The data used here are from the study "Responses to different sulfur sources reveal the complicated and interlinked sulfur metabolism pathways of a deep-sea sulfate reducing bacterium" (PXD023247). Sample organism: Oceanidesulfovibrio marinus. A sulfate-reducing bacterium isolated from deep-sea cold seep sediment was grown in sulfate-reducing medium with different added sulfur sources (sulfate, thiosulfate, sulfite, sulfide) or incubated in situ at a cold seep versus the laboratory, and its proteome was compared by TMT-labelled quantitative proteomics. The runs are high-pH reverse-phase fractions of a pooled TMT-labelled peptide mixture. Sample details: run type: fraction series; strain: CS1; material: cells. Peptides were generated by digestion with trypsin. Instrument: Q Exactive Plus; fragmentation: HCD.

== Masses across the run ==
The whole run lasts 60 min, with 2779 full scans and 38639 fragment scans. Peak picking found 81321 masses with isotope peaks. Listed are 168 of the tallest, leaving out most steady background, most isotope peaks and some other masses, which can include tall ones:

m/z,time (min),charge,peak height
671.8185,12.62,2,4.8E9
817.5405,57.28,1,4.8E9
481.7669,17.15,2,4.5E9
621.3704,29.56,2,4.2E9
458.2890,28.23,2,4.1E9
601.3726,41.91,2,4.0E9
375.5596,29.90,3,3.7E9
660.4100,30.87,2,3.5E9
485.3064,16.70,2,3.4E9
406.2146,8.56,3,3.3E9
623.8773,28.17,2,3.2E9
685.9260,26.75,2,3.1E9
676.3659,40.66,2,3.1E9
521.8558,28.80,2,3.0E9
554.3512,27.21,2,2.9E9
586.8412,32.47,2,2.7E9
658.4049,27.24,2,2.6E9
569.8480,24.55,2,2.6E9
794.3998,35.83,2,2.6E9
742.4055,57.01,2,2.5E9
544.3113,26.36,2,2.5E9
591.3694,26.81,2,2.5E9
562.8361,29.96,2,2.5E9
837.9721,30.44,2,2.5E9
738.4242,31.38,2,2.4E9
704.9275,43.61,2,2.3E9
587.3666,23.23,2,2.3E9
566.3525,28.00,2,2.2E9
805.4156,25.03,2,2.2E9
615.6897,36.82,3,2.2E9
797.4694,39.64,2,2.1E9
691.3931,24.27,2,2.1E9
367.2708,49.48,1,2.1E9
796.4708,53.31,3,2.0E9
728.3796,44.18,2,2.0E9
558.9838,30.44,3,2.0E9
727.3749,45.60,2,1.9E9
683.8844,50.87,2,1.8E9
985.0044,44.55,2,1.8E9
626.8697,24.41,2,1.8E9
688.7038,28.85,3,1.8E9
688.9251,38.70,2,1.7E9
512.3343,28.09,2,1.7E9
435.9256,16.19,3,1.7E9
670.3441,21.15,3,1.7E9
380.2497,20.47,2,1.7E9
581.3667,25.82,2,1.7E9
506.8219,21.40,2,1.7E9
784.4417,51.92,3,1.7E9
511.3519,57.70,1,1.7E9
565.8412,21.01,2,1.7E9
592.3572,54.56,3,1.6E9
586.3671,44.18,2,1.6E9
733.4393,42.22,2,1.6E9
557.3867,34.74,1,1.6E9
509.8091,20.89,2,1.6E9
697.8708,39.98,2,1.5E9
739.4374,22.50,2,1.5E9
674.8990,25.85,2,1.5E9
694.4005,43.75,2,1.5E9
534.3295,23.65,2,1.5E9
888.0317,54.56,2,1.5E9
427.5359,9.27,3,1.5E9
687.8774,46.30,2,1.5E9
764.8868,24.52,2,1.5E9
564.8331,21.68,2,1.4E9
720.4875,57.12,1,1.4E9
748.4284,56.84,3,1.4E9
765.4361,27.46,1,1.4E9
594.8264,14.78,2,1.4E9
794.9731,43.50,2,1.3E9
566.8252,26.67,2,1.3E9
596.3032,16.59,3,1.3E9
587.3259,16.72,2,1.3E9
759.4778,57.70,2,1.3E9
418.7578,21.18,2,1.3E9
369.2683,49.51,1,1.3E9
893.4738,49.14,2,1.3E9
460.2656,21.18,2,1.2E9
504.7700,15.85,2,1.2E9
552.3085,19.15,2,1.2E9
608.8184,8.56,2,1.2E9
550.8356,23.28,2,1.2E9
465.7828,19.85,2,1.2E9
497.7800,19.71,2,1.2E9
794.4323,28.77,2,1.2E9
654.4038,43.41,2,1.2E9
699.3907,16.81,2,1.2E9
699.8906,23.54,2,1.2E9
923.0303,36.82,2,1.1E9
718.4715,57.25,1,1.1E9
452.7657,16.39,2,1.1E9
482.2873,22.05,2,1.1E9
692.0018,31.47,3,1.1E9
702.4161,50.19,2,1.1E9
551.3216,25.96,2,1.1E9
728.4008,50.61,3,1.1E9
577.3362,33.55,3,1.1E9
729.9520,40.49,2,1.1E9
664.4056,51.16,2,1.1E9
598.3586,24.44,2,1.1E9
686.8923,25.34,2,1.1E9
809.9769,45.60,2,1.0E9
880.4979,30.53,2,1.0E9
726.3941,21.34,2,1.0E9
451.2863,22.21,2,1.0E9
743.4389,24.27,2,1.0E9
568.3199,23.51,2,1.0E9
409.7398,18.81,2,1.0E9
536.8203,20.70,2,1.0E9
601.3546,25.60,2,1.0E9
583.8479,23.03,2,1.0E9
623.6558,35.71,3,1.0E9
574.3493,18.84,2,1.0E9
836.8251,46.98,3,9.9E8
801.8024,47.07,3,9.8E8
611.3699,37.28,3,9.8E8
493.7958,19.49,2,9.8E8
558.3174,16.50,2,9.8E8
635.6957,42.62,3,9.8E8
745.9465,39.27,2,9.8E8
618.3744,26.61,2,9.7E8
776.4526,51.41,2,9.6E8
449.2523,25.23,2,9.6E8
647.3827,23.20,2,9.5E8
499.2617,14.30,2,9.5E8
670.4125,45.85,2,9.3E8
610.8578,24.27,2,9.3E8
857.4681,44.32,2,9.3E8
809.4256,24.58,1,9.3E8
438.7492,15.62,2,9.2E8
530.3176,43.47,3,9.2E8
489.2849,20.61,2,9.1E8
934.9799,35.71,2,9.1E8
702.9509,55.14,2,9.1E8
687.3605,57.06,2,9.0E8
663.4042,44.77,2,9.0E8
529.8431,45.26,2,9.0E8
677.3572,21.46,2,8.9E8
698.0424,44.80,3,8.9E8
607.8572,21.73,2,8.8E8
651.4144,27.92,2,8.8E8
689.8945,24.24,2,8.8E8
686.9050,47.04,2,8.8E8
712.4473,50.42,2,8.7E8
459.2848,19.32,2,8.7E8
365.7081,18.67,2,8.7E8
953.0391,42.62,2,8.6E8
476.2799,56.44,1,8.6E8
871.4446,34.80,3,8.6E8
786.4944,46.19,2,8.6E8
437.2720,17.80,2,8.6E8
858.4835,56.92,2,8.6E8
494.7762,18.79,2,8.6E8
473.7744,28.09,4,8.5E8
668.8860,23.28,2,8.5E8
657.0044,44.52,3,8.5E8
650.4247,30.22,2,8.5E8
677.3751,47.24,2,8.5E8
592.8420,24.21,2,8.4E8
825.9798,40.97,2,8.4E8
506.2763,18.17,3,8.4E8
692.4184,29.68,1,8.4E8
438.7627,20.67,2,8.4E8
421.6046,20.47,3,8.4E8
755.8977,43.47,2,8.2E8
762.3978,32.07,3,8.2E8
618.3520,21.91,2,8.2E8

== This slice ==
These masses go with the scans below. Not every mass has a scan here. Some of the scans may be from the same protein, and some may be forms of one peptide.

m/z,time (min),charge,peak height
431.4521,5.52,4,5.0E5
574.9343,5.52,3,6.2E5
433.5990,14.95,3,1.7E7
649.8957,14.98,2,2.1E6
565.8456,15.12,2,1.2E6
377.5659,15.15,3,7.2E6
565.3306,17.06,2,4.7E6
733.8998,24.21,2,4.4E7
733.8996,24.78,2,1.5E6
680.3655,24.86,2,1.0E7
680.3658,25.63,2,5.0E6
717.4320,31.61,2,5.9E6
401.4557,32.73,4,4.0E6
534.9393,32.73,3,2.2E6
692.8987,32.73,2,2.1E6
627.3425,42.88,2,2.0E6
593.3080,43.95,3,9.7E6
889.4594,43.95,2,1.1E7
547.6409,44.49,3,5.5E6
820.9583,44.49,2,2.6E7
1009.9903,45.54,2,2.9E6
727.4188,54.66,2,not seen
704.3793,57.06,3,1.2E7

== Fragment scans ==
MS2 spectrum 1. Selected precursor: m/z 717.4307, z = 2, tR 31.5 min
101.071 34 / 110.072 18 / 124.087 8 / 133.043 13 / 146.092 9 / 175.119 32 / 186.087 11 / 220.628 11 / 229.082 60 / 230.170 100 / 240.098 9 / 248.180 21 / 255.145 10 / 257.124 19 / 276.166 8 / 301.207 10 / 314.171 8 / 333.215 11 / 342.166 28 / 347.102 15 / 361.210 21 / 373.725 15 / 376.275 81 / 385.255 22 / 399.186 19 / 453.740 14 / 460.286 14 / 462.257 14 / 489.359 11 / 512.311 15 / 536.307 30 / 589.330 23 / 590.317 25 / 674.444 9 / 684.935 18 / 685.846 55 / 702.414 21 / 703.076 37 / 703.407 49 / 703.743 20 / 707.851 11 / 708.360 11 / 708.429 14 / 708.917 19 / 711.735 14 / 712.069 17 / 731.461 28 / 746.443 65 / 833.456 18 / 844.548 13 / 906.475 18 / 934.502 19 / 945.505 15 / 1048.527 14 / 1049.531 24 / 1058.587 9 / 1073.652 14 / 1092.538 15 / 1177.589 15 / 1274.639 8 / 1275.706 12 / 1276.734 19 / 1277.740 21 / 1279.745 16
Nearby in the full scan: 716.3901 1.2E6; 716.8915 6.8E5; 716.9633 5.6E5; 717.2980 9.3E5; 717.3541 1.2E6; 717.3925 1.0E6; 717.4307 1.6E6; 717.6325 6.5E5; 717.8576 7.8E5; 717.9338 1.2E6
Proposed peptide: (tmt)-MTQLGGQIK(tmt) (prob. 99%)
Source protein: Uncharacterized protein (DQK91_16015, A0A6P1ZCQ9)
Identified fragments: imm Q (101.071), tag ion (230.170), a1 (333.215), b1 (361.210), y1 (376.275), b2 (462.257), y2 (489.359), b3 (590.317), y4 (674.444), b4 (703.407), parent-H2O 2+ (708.429), parent-NH3 2+ (708.917), y5 (731.461), y6 (844.548), b7 (945.505), b8 (1058.587), y8 (1073.652)

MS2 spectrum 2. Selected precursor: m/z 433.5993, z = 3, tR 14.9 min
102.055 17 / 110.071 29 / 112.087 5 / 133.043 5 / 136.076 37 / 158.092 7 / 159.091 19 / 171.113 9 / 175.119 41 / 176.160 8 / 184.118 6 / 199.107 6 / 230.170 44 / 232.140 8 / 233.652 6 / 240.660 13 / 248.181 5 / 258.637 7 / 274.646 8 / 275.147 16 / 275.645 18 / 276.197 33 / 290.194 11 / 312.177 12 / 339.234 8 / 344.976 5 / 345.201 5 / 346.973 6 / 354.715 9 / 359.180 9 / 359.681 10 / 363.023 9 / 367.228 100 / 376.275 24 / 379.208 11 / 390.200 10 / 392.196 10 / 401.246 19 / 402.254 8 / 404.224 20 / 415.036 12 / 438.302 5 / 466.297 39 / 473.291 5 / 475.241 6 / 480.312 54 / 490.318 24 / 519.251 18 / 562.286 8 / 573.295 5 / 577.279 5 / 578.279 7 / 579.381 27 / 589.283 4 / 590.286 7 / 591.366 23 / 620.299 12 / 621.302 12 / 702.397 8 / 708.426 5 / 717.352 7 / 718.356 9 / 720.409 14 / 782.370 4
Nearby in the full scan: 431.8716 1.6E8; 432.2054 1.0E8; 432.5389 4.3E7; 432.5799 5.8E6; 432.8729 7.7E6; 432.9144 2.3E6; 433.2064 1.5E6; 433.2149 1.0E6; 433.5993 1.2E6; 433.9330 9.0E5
Proposed peptide: (tmt)-HLVETNK(tmt) (prob. 99%)
Source protein: Hydroxylamine oxidoreductase (E8L03_19655, A0ABX6NL64)
Identified fragments: imm E (102.055), imm H (110.071), b1 2+ (184.118), tag ion (230.170), b2 2+ (240.660), b3 2+ (290.194), a1 (339.234), b4 2+ (354.715), b1 (367.228), y1 (376.275), y2-NH3 (473.291), b2 (480.312), y2 (490.318), b3 (579.381), y3 (591.366), y4-H2O (702.397), b4 (708.426), y4 (720.409)

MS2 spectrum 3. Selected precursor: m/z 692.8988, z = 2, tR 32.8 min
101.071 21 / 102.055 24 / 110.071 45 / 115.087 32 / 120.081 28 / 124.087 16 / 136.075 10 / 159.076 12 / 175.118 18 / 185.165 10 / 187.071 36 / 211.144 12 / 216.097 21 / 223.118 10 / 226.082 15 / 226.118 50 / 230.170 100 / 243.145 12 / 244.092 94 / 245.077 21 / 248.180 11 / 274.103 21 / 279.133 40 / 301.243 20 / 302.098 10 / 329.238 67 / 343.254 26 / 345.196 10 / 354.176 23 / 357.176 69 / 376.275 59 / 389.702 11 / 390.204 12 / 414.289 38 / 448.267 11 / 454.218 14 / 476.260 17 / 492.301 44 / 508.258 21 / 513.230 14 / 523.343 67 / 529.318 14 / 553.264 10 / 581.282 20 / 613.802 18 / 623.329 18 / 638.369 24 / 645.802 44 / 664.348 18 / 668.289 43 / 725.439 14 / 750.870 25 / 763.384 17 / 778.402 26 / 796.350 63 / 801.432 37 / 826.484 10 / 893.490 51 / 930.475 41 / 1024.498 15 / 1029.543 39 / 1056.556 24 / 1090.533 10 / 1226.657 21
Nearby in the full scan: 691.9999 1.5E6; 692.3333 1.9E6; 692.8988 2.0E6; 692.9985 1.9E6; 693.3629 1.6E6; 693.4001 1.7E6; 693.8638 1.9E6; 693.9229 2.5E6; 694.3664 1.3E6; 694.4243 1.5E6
Proposed peptide: (tmt)-VYPGSEFK(tmt) (prob. 40%)
Source protein: histidine kinase (E8L03_01605, A0ABX6NAS9), if the peptide is right
Identified fragments: imm E (102.055), imm F (120.081), imm Y (136.075), tag ion (230.170), internal GSE (274.103), a1 (301.243), b1 (329.238), y1 (376.275), b2 (492.301), y2 (523.343), y6 (893.490), y7 (1056.556)

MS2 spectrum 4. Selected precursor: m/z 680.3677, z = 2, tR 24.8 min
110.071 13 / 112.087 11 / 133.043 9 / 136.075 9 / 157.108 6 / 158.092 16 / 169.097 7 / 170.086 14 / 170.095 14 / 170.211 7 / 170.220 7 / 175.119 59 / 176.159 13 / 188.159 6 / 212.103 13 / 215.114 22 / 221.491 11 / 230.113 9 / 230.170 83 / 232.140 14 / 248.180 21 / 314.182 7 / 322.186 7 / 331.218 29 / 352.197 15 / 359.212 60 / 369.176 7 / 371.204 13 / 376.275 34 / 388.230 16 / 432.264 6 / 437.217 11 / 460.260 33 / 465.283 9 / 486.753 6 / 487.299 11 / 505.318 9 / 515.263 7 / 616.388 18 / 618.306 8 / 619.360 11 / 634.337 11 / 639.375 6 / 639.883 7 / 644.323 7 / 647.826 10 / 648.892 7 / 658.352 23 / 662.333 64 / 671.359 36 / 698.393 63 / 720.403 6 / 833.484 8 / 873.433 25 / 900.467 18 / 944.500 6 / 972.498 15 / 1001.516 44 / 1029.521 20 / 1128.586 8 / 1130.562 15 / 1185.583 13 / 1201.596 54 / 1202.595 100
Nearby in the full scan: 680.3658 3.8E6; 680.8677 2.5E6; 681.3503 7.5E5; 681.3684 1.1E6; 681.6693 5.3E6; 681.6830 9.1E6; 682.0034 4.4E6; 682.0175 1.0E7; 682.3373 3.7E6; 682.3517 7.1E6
Proposed peptide: (tmt)-ETW(ox)PNVGVGR (prob. 90%)
Source protein: Hydroxylamine oxidoreductase (E8L03_19655, A0ABX6NL64)
Identified fragments: imm R-NH3 (112.087), y1-H2O (157.108), y1-NH3 (158.092), y1 (175.119), internal PN (212.103), y2-NH3 (215.114), tag ion (230.170), y2 (232.140), y3-NH3 (314.182), a1 (331.218), b1 (359.212), y4-NH3 (371.204), y4 (388.230), a2 (432.264), b2 (460.260), y5 (487.299), a3 (634.337), b3-H2O (644.323), b3 (662.333), parent-H2O 2+ (671.359), y7 (698.393), b5 (873.433), y8 (900.467), a6 (944.500), b6 (972.498), y9 (1001.516), b7 (1029.521), b8 (1128.586)

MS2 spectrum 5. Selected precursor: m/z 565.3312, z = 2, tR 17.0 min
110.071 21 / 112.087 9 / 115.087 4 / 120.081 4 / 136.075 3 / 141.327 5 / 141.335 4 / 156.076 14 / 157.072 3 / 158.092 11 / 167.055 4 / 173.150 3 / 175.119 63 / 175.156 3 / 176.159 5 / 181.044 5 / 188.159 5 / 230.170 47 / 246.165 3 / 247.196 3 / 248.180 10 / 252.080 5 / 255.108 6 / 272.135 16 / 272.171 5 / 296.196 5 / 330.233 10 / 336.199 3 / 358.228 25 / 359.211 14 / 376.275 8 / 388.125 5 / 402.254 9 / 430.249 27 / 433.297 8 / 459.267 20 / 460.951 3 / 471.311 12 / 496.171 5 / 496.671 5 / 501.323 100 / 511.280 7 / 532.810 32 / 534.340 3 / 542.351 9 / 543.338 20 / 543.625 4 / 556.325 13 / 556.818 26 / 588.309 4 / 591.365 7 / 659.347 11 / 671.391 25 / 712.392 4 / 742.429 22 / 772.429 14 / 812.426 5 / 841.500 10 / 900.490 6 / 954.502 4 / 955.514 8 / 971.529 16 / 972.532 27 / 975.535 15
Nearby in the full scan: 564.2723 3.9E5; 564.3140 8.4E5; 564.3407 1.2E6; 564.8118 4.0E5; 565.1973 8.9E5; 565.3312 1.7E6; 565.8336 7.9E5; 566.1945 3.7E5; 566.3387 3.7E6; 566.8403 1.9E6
Proposed peptide: (tmt)-QLAEAVNR (prob. 99%)
Source protein: histidine kinase (E8L03_01605, A0ABX6NAS9)
Identified fragments: imm R-NH3 (112.087), y1-NH3 (158.092), y1 (175.119), tag ion (230.170), y2-NH3 (272.135), a1 (330.233), b1 (358.228), y4 (459.267), b2 (471.311), b3 (542.351), parent-H2O 2+ (556.325), parent-NH3 2+ (556.818), y5 (588.309), y6 (659.347), b4 (671.391), b5 (742.429), y7 (772.429), b6 (841.500)

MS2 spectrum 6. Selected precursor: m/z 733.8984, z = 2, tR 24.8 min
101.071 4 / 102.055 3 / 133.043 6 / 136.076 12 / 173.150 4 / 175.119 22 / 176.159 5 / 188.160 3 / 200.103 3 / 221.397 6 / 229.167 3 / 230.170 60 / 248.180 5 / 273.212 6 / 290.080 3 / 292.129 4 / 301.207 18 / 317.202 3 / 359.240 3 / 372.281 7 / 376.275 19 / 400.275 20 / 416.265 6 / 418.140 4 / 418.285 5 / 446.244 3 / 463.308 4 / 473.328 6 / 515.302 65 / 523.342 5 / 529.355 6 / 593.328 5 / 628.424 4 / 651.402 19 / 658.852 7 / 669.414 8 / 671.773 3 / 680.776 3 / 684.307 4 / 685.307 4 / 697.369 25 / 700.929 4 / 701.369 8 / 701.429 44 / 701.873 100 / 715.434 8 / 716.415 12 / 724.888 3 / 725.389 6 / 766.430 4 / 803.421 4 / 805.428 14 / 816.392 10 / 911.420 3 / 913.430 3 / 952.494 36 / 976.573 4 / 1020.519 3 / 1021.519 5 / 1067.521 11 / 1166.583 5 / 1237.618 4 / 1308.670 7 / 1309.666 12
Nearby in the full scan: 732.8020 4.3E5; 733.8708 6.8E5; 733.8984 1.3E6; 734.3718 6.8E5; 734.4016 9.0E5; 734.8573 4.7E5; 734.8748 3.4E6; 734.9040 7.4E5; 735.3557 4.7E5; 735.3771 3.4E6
Proposed peptide: (tmt)-AVN(deam)GEDQFK(tmt) (prob. 99%)
Source protein: TAXI family TRAP transporter solute-binding subunit (DQK91_08805, A0A6P1ZHM4)
Identified fragments: imm Q (101.071), imm E (102.055), tag ion (230.170), a1 (273.212), b1 (301.207), a2 (372.281), y1 (376.275), b2 (400.275), b3 (515.302), y2 (523.342), y3 (651.402), b5 (701.369), parent-H2O 2+ (724.888), parent-NH3 2+ (725.389), y4 (766.430), b6 (816.392), y6 (952.494), y7 (1067.521), y8 (1166.583)

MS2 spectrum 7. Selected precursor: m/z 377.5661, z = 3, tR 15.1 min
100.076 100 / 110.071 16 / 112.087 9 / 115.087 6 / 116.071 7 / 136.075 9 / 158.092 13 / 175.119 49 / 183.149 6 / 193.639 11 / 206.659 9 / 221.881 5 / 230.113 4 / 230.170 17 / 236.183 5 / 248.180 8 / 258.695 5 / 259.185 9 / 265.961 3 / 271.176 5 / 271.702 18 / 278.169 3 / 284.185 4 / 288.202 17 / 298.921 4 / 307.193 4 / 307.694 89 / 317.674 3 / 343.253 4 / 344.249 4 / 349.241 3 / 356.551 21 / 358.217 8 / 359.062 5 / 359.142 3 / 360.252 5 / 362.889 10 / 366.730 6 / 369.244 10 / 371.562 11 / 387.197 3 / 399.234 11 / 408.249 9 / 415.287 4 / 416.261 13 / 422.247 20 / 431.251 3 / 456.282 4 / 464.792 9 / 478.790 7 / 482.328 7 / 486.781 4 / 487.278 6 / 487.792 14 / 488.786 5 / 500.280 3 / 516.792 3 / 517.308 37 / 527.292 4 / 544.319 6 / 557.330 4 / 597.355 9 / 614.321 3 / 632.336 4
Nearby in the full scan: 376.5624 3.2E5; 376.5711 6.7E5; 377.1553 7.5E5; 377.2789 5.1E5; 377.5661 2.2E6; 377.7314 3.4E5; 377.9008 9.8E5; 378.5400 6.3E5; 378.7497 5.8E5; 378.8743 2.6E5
Proposed peptide: (tmt)-RLDTQLR (prob. 99%)
Source protein: histidine kinase (E8L03_01605, A0ABX6NAS9)
Identified fragments: imm R-NH3 (112.087), y1-NH3 (158.092), y1 (175.119), b1 2+ (193.639), internal TQ (230.113), tag ion (230.170), y2-NH3 (271.176), y2 (288.202), b3 2+ (307.694), b4 2+ (358.217), parent-H2O 3+ (371.562), y3-NH3 (399.234), y3 (416.261), b5 2+ (422.247), b6 2+ (478.790), b2-NH3 (482.328), y4-NH3 (500.280), y4 (517.308), b3-NH3 (597.355), y5-H2O (614.321), y5 (632.336)

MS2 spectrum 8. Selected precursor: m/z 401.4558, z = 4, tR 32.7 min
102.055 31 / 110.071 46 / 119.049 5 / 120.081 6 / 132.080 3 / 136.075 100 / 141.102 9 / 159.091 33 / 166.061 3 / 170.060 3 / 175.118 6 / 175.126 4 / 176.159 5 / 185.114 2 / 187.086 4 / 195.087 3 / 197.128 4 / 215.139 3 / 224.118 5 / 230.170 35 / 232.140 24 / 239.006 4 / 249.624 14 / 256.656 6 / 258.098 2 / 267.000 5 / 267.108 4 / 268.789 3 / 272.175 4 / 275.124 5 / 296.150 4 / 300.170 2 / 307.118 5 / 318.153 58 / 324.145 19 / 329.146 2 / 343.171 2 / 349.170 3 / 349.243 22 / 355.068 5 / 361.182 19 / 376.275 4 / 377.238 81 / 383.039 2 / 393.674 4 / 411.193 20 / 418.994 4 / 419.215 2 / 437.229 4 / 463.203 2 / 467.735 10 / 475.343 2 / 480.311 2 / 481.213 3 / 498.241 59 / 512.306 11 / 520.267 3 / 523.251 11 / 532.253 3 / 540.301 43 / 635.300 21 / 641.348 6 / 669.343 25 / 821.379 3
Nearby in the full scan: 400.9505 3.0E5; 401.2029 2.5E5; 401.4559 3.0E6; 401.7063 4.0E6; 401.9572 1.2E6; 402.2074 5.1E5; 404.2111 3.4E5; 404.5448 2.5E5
Proposed peptide: (tmt)-FYELWHHEGR (prob. 99%)
Source protein: Hydroxylamine oxidoreductase (E8L03_19655, A0ABX6NL64)
Identified fragments: imm E (102.055), imm H (110.071), imm F (120.081), imm Y (136.075), imm W (159.091), y1 (175.118), tag ion (230.170), y2 (232.140), y4 2+ (249.624), internal HE (267.108), internal LW-CO (272.175), internal HH (275.124), internal WH-CO (296.150), internal LW (300.170), y5 2+ (318.153), internal WH (324.145), y3-H2O (343.171), a1 (349.243), y3 (361.182), b1 (377.238), y6 2+ (411.193), internal LWH (437.229), y7 2+ (467.735), y4-NH3 (481.213), y4 (498.241), a2 (512.306), y8-H2O 2+ (523.251), y8 2+ (532.253), b2 (540.301), y5 (635.300), a3 (641.348), b3 (669.343), y6 (821.379)

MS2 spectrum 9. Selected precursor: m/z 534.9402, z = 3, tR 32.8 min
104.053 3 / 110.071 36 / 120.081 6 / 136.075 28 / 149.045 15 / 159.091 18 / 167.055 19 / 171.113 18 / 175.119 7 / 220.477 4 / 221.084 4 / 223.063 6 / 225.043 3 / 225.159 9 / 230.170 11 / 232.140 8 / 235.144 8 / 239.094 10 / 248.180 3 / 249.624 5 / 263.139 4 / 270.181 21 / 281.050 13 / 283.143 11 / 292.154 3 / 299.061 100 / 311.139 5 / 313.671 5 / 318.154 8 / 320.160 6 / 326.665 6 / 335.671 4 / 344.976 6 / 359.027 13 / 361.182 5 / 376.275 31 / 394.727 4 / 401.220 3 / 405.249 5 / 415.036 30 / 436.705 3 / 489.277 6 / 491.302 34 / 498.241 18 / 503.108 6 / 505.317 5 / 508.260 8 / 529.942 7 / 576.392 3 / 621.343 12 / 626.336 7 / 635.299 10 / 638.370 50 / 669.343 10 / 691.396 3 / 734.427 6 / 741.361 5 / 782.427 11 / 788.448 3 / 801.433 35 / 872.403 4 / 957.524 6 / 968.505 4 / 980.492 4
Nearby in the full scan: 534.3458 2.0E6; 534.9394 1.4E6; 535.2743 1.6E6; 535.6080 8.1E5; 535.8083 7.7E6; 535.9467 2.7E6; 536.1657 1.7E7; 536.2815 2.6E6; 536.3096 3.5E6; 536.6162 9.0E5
The same neutral mass as scan 8, in a different charge state and at about the same time. The peaks in common include that scan's b3, y1, y2, y3, y4, y4 2+, y5 and y5 2+.
Proposed peptide: (tmt)-FYELWHHEGR (prob. 99%)
Source protein: Hydroxylamine oxidoreductase (E8L03_19655, A0ABX6NL64)
Identified fragments: imm H (110.071), imm F (120.081), imm Y (136.075), imm W (159.091), y1 (175.119), tag ion (230.170), y2 (232.140), y4 2+ (249.624), y5 2+ (318.154), y3 (361.182), y4 (498.241), y5 (635.299), b3 (669.343), b4 (782.427), b5 (968.505)

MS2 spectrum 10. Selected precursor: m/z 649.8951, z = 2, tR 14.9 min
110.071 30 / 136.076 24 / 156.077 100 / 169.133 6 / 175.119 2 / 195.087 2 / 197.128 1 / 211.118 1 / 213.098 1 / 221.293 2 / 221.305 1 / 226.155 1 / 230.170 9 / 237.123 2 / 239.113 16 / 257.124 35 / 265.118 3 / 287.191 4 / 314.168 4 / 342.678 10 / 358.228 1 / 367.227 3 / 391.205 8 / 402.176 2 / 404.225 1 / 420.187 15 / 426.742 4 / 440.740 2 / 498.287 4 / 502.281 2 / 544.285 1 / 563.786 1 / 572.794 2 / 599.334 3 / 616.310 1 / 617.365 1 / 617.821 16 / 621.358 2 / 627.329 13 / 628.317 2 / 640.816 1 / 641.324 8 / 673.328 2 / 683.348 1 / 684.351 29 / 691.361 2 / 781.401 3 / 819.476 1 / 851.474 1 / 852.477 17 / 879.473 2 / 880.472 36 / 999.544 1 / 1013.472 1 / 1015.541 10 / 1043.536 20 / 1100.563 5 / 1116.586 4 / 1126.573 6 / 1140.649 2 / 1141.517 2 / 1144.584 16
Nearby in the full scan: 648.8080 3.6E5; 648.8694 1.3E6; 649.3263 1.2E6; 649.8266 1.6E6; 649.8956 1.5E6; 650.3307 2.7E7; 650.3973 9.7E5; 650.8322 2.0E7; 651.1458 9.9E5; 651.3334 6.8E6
Proposed peptide: (tmt)-HLVETNK(tmt) (prob. 85%)
Source protein: Hydroxylamine oxidoreductase (E8L03_19655, A0ABX6NL64)
Identified fragments: imm H (110.071), tag ion (230.170), b1 (367.227), y5 (819.476)

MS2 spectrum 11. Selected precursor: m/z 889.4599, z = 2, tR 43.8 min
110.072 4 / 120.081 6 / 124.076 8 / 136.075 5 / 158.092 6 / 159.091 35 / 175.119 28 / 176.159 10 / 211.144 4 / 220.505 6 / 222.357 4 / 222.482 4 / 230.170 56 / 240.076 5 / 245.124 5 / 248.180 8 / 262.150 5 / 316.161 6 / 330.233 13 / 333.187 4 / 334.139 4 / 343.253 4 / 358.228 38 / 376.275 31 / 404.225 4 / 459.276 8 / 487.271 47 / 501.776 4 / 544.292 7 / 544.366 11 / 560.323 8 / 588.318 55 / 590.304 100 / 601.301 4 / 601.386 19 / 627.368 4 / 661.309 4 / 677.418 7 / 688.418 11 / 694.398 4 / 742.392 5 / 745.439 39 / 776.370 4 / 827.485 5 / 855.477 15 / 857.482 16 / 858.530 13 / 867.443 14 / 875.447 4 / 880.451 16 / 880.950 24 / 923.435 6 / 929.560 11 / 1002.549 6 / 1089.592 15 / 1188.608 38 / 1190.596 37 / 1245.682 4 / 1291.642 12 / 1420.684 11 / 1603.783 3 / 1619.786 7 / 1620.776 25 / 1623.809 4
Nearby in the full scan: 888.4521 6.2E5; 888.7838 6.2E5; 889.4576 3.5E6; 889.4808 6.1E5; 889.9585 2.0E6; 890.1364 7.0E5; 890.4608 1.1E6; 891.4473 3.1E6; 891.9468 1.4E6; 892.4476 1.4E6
Proposed peptide: (tmt)-QETPGIFADWAASR (prob. 99%)
Source protein: Hydroxylamine oxidoreductase (E8L03_19655, A0ABX6NL64)
Identified fragments: imm F (120.081), y1-NH3 (158.092), imm W (159.091), y1 (175.119), tag ion (230.170), y2-NH3 (245.124), y2 (262.150), y3-NH3 (316.161), a1 (330.233), y3 (333.187), internal FAD (334.139), b1 (358.228), y4 (404.225), a2 (459.276), b2 (487.271), a3 (560.323), b3 (588.318), y5 (590.304), internal PGIFAD (601.301), b5 (742.392), y7 (776.370), a6 (827.485), b6 (855.477), parent-H2O 2+ (880.451), parent-NH3 2+ (880.950), y8 (923.435), b7 (1002.549), b9 (1188.608), y11 (1190.596), y12 (1291.642), y13 (1420.684), b13 (1603.783)

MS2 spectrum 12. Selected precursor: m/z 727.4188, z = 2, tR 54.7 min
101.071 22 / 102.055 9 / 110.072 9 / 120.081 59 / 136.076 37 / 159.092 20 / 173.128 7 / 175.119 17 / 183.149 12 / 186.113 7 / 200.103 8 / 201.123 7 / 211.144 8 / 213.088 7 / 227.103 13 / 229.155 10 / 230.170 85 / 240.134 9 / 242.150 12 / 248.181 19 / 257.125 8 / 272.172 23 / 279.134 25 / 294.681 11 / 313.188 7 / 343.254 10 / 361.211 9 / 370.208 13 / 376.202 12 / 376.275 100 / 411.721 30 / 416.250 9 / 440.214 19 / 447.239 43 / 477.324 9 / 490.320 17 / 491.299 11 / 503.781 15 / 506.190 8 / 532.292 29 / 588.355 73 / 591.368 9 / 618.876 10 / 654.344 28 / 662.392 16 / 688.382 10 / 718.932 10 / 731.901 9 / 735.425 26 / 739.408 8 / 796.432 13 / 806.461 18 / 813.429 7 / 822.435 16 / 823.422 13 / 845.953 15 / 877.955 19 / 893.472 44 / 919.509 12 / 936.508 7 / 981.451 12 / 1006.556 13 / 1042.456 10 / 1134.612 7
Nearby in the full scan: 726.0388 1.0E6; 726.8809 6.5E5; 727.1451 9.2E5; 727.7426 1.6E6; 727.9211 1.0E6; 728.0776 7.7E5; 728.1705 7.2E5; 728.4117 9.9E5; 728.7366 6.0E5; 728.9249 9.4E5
Proposed peptide: (tmt)-WVGMFLDK(tmt) (prob. 90%)
Source protein: Uncharacterized protein (DQK91_16015, A0A6P1ZCQ9)
Identified fragments: imm F (120.081), imm W (159.092), tag ion (230.170), y1 (376.275), b1 (416.250), y2 (491.299)

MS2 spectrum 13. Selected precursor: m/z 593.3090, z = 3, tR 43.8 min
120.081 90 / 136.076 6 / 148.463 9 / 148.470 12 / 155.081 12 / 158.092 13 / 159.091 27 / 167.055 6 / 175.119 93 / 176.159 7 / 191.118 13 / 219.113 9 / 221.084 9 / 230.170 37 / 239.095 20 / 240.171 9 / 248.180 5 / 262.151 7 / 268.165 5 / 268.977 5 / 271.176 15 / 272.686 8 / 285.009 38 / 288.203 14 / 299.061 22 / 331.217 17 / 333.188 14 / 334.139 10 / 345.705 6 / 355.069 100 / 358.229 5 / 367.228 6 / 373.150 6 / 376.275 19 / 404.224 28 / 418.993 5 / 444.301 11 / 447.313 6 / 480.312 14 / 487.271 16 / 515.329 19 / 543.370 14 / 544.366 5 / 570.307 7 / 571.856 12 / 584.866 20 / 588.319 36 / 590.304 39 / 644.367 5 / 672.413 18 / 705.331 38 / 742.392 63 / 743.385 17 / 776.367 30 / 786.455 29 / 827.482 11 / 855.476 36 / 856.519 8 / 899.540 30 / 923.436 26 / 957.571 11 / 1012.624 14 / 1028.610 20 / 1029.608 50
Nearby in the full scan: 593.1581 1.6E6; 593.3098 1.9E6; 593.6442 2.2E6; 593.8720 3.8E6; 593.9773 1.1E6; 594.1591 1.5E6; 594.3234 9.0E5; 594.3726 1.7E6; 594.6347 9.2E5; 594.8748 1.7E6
Same neutral mass as scan 11, in a different charge state and at about the same time. Recurring here: scan 11's b6, y1, y2, y3, y4, y5, y7 and y8.
Proposed peptide: (tmt)-QETPGIFADWAASR (prob. 99%)
Source protein: Hydroxylamine oxidoreductase (E8L03_19655, A0ABX6NL64)
Identified fragments: imm F (120.081), internal PG (155.081), y1-NH3 (158.092), imm W (159.091), y1 (175.119), internal FA-CO (191.118), internal FA (219.113), tag ion (230.170), y2 (262.151), internal PGI (268.165), y3 (333.188), internal FAD (334.139), b1 (358.229), internal ADW (373.150), y4 (404.224), b2 (487.271), b3-H2O (570.307), b3 (588.319), y5 (590.304), y6 (705.331), b5 (742.392), y7 (776.367), a6 (827.482), b6 (855.476), y8 (923.436)

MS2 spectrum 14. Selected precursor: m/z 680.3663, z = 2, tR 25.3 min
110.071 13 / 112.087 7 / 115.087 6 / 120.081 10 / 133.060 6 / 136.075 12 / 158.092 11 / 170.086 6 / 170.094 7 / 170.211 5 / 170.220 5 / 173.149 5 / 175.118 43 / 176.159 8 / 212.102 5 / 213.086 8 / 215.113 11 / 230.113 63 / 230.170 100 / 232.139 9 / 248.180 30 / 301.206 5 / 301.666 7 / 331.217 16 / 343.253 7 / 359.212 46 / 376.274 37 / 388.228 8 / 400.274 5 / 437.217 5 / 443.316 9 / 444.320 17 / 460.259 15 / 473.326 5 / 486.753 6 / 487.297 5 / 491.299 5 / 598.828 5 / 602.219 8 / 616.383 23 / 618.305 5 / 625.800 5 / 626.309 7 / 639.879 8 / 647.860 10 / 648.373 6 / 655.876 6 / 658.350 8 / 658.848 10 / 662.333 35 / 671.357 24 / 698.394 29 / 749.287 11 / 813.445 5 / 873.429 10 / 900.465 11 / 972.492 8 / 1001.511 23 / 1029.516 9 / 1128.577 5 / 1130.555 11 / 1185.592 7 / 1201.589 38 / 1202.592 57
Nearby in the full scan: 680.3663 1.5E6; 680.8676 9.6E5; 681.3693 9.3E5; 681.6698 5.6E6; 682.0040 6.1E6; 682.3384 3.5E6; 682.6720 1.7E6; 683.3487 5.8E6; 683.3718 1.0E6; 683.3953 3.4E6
The same precursor as scan 4. Shared peaks include that scan's b8, y1, y2, y4, y5, y7, y8 and y9.
Proposed peptide: (tmt)-ETW(ox)PNVGVGR (prob. 90%)
Source protein: Hydroxylamine oxidoreductase (E8L03_19655, A0ABX6NL64)
Identified fragments: imm R-NH3 (112.087), y1-NH3 (158.092), y1 (175.118), y2-NH3 (215.113), tag ion (230.170), y2 (232.139), a1 (331.217), b1 (359.212), y4 (388.228), b2 (460.259), y5 (487.297), b3 (662.333), parent-H2O 2+ (671.357), y7 (698.394), b5 (873.429), y8 (900.465), b6 (972.492), y9 (1001.511), b7 (1029.516), b8 (1128.577)

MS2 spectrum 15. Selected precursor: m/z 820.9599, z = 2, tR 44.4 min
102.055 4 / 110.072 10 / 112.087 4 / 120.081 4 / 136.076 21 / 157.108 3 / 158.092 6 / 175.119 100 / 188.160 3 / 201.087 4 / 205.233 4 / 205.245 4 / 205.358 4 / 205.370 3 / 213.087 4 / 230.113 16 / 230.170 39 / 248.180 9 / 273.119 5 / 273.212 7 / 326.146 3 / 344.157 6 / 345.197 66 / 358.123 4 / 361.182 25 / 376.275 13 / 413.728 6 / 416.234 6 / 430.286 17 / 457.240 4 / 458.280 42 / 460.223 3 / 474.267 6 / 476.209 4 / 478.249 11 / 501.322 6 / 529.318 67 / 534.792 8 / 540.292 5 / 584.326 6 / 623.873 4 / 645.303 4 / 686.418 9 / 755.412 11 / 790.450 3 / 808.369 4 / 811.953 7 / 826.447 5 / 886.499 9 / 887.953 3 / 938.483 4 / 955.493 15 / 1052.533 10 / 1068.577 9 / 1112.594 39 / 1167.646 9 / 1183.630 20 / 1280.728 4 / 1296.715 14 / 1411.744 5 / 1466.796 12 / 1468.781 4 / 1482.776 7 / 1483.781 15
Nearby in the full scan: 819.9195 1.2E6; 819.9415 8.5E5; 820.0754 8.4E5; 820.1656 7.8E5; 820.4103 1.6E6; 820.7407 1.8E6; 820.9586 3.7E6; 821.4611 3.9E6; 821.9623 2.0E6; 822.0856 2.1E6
Proposed peptide: (tmt)-DIAPEAELVLADR (prob. 99%)
Source protein: histidine kinase (E8L03_01605, A0ABX6NAS9)
Identified fragments: imm E (102.055), imm R-NH3 (112.087), y1-H2O (157.108), y1-NH3 (158.092), y1 (175.119), internal EA (201.087), tag ion (230.170), y2-NH3 (273.119), y3-NH3 (344.157), b1 (345.197), y3 (361.182), a2 (430.286), y4-NH3 (457.240), b2 (458.280), y4 (474.267), a3 (501.322), b3 (529.318), y6 (686.418), b5 (755.412), parent-H2O 2+ (811.953), b6 (826.447), y8 (886.499), b7 (955.493), b8 (1068.577), y10 (1112.594), b9 (1167.646), y11 (1183.630), b10 (1280.728), y12 (1296.715), b12 (1466.796)

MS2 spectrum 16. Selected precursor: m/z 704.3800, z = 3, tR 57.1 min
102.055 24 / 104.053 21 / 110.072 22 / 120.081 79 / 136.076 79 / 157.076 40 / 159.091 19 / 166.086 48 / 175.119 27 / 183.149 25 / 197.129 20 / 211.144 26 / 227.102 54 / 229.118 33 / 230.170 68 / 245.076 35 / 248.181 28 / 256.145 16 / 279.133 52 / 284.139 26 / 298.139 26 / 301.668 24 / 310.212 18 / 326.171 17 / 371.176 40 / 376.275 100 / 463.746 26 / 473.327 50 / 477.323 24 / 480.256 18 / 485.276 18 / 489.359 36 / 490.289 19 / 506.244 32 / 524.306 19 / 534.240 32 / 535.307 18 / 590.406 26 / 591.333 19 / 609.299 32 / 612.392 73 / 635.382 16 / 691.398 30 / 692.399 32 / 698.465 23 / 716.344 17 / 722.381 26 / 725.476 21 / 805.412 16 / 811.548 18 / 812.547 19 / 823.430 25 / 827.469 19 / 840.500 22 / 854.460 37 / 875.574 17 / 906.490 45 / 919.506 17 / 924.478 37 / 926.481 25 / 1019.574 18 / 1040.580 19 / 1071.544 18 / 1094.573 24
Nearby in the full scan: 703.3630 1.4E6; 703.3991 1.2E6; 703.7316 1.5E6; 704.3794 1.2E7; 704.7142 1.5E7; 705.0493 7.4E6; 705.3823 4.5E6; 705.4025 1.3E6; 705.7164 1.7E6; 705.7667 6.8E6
Proposed peptide: (tmt)-VSPVLDEAFTTLEYAAR (prob. 99%)
Source protein: histidine kinase (E8L03_01605, A0ABX6NAS9)
Identified fragments: imm E (102.055), imm F (120.081), imm Y (136.076), y1 (175.119), tag ion (230.170), internal PVL (310.212), y4 (480.256), y5 (609.299), b4 (612.392), y6 (722.381), b5 (725.476), y7-H2O (805.412), y7 (823.430), b6 (840.500), y8 (924.478), b8 (1040.580), y9 (1071.544)

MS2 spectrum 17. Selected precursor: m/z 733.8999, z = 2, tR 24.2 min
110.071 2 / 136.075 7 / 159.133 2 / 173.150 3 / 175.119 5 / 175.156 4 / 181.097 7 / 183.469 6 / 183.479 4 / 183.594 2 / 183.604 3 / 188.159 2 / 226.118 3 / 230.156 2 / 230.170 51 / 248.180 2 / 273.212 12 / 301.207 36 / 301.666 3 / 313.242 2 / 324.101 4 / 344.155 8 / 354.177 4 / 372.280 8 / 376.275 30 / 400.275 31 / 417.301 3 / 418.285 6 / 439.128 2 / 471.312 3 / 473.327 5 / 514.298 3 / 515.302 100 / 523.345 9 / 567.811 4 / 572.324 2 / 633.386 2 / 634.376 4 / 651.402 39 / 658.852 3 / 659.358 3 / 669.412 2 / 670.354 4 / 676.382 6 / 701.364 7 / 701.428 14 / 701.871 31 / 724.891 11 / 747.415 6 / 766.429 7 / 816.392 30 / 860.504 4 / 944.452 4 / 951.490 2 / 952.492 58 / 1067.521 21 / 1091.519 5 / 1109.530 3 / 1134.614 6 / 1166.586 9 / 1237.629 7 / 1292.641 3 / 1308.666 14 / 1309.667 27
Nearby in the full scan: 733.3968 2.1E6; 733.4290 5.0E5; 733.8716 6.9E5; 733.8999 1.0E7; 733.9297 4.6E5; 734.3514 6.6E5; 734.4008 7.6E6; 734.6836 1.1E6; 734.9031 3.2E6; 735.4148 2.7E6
The same precursor as scan 6. Recurring here: scan 6's b6, y1, y2, y3, y4, y6, y7 and y8.
Proposed peptide: (tmt)-AVN(deam)GEDQFK(tmt) (prob. 99%)
Source protein: TAXI family TRAP transporter solute-binding subunit (DQK91_08805, A0A6P1ZHM4)
Identified fragments: tag ion (230.170), a1 (273.212), b1 (301.207), a2 (372.280), y1 (376.275), b2 (400.275), b3 (515.302), y2 (523.345), b4 (572.324), y3-H2O (633.386), y3-NH3 (634.376), y3 (651.402), b5 (701.364), parent-H2O 2+ (724.891), y4 (766.429), b6 (816.392), b7 (944.452), y6 (952.492), y7 (1067.521), b8 (1091.519), y8 (1166.586)

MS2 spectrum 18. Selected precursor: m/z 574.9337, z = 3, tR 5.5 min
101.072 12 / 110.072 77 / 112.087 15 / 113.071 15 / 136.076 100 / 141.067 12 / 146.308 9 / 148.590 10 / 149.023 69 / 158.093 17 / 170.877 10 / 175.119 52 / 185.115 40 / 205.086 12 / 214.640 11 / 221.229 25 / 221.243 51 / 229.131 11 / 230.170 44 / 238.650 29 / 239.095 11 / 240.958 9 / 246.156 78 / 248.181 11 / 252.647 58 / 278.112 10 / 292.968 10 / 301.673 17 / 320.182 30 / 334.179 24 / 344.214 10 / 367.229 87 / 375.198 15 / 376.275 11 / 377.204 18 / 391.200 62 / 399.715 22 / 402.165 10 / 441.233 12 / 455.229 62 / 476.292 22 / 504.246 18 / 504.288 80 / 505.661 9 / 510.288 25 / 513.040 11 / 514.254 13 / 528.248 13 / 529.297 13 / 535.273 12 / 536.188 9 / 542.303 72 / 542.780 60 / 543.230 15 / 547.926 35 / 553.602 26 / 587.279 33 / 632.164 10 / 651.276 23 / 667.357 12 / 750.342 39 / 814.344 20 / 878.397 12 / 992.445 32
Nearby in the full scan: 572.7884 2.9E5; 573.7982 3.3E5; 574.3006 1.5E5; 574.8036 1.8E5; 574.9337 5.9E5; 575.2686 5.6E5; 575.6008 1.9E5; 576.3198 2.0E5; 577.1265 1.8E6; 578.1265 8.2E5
Proposed peptide: (tmt)-HHYNQYM(ox)EEAR (prob. 99%)
Source protein: Hydroxylamine oxidoreductase (E8L03_19655, A0ABX6NL64)
Identified fragments: imm Q (101.072), imm H (110.072), imm R-NH3 (112.087), imm Y (136.076), y1-NH3 (158.093), y1 (175.119), y2-NH3 (229.131), tag ion (230.170), y2 (246.156), b2 2+ (252.647), internal YN (278.112), b3 2+ (334.179), b1 (367.229), y3 (375.198), b4 2+ (391.200), b5 2+ (455.229), a2 (476.292), y4 (504.246), b2 (504.288), b6-NH3 2+ (528.248), internal HYNQ (543.230), parent-CH4SO 3+ (553.602), y5-CH4SO (587.279), y5 (651.276), b3 (667.357), y6-CH4SO (750.342), y6 (814.344), y7-CH4SO (878.397), y8-CH4SO (992.445)

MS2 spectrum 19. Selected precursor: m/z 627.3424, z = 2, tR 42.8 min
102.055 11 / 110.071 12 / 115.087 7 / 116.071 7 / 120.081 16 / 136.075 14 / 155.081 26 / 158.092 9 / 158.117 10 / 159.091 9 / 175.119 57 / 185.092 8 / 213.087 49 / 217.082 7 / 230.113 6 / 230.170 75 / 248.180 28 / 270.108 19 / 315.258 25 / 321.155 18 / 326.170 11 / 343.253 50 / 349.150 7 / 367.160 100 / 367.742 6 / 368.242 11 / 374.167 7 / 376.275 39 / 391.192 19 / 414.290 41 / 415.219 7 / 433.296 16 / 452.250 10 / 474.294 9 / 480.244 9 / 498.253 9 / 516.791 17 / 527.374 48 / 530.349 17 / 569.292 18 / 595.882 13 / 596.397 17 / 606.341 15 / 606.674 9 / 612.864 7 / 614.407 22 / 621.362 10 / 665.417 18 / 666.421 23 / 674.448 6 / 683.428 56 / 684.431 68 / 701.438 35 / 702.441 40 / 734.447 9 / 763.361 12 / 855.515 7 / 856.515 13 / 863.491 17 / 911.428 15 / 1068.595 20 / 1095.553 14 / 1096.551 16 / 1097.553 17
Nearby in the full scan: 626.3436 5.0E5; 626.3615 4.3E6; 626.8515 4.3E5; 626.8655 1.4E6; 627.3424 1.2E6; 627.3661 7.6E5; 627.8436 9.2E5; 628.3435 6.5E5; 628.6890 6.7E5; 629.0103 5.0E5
Proposed peptide: (tmt)-IMFLESER (prob. 98%)
Source protein: Uncharacterized protein (DQK91_16015, A0A6P1ZCQ9)
Identified fragments: imm E (102.055), imm F (120.081), y1-NH3 (158.092), y1 (175.119), tag ion (230.170), a1 (315.258), b1 (343.253), y3-NH3 (374.167), y3 (391.192), b2 (474.294), b3 (621.362), b4 (734.447), y6-NH3 (763.361), b5 (863.491), y7 (911.428)

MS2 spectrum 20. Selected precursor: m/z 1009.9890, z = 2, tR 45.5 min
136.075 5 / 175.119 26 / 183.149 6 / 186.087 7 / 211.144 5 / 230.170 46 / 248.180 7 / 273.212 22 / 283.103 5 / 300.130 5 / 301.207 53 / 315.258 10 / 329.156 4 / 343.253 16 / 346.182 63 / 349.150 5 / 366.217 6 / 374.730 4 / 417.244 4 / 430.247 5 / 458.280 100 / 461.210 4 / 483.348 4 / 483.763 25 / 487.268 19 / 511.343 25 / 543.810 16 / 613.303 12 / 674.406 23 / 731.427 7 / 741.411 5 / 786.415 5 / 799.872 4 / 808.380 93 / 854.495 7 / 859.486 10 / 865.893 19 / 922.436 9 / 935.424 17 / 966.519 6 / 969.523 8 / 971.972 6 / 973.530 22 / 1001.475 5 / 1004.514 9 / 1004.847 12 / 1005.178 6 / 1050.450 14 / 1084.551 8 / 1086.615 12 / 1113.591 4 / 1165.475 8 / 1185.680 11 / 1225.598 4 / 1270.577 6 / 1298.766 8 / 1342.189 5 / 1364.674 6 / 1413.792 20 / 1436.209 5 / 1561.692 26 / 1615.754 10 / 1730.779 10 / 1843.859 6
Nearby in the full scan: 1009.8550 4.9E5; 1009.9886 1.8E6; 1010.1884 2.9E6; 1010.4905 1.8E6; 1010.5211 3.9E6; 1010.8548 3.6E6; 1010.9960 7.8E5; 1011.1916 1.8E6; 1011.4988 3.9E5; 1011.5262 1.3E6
Proposed peptide: (tmt)-IDPWLN(deam)DGMNSEIER (prob. 99%)
Source protein: Hydroxylamine oxidoreductase (E8L03_19655, A0ABX6NL64)
Identified fragments: y1 (175.119), tag ion (230.170), a1 (315.258), b1 (343.253), y3 (417.244), b2 (458.280), b4 (741.411), b5 (854.495), y8 (935.424), b6 (969.523), parent-NH3 2+ (1001.475), y9 (1050.450), b7 (1084.551), y10 (1165.475), y13 (1561.692)

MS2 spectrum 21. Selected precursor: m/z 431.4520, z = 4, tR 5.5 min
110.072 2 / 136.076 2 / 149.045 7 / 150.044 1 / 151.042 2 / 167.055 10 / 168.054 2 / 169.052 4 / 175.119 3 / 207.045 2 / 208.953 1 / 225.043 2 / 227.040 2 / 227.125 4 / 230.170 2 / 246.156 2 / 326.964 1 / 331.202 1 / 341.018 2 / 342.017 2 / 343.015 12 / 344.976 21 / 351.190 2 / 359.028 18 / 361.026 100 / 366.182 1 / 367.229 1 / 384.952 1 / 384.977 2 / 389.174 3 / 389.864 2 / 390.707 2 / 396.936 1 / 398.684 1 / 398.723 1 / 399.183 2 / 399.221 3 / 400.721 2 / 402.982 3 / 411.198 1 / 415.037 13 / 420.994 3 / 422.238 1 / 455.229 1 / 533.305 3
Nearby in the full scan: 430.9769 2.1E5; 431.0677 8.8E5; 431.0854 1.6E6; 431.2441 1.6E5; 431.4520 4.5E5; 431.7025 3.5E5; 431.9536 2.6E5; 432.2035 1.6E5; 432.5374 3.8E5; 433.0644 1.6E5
The same neutral mass as scan 18, at another charge and at about the same time. Recurring here: scan 18's b1, b5 2+, y1 and y2.
Proposed peptide: (tmt)-HHYNQYM(ox)EEAR (prob. 90%)
Source protein: Hydroxylamine oxidoreductase (E8L03_19655, A0ABX6NL64)
Identified fragments: imm H (110.072), imm Y (136.076), y1 (175.119), tag ion (230.170), y2 (246.156), b1 (367.229), b5 2+ (455.229)

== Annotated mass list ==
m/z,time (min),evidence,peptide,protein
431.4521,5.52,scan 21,(tmt)-HHYNQYM(ox)EEAR,Hydroxylamine oxidoreductase (A0ABX6NL64)
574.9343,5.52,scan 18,(tmt)-HHYNQYM(ox)EEAR,Hydroxylamine oxidoreductase (A0ABX6NL64)
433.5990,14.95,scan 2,(tmt)-HLVETNK(tmt),Hydroxylamine oxidoreductase (A0ABX6NL64)
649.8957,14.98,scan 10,(tmt)-HLVETNK(tmt),Hydroxylamine oxidoreductase (A0ABX6NL64)
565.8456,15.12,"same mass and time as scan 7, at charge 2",(tmt)-RLDTQLR,histidine kinase (A0ABX6NAS9)
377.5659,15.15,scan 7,(tmt)-RLDTQLR,histidine kinase (A0ABX6NAS9)
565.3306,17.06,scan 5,(tmt)-QLAEAVNR,histidine kinase (A0ABX6NAS9)
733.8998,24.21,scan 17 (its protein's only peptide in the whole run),(tmt)-AVN(deam)GEDQFK(tmt),TAXI family TRAP transporter solute-binding subunit (A0A6P1ZHM4) (rests on one peptide)
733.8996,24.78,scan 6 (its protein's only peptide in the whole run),(tmt)-AVN(deam)GEDQFK(tmt),TAXI family TRAP transporter solute-binding subunit (A0A6P1ZHM4) (rests on one peptide)
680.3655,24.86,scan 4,(tmt)-ETW(ox)PNVGVGR,Hydroxylamine oxidoreductase (A0ABX6NL64)
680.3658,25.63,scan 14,(tmt)-ETW(ox)PNVGVGR,Hydroxylamine oxidoreductase (A0ABX6NL64)
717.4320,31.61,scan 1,(tmt)-MTQLGGQIK(tmt),Uncharacterized protein (A0A6P1ZCQ9)
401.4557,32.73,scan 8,(tmt)-FYELWHHEGR,Hydroxylamine oxidoreductase (A0ABX6NL64)
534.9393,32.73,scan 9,(tmt)-FYELWHHEGR,Hydroxylamine oxidoreductase (A0ABX6NL64)
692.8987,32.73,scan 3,(tmt)-VYPGSEFK(tmt) (only a guess),"histidine kinase (A0ABX6NAS9), if the peptide is right"
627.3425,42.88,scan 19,(tmt)-IMFLESER,Uncharacterized protein (A0A6P1ZCQ9)
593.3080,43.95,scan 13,(tmt)-QETPGIFADWAASR,Hydroxylamine oxidoreductase (A0ABX6NL64)
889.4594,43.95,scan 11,(tmt)-QETPGIFADWAASR,Hydroxylamine oxidoreductase (A0ABX6NL64)
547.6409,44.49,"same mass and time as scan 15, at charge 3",(tmt)-DIAPEAELVLADR,histidine kinase (A0ABX6NAS9)
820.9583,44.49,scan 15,(tmt)-DIAPEAELVLADR,histidine kinase (A0ABX6NAS9)
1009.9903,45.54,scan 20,(tmt)-IDPWLN(deam)DGMNSEIER,Hydroxylamine oxidoreductase (A0ABX6NL64)
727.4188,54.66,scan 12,(tmt)-WVGMFLDK(tmt),Uncharacterized protein (A0A6P1ZCQ9)
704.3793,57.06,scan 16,(tmt)-VSPVLDEAFTTLEYAAR,histidine kinase (A0ABX6NAS9)

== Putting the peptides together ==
- Scans 1, 12 and 19: 3 peptides of Uncharacterized protein (DQK91_16015, A0A6P1ZCQ9). These scans cover residues 65-72, 101-108 and 142-150 of its 154 residues.
- Scans 2, 4, 8, 9, 10, 11, 13, 14, 18, 20 and 21: 6 peptides of Hydroxylamine oxidoreductase (E8L03_19655, A0ABX6NL64). These scans cover residues 30-43, 123-137, 160-169, 364-373 and 397-414 of its 440 residues.
- Scans 5, 7, 15 and 16: 4 peptides of histidine kinase (E8L03_01605, A0ABX6NAS9). These scans cover residues 32-38, 223-230, 437-453 and 462-474 of its 598 residues. Scan 3 may belong here too.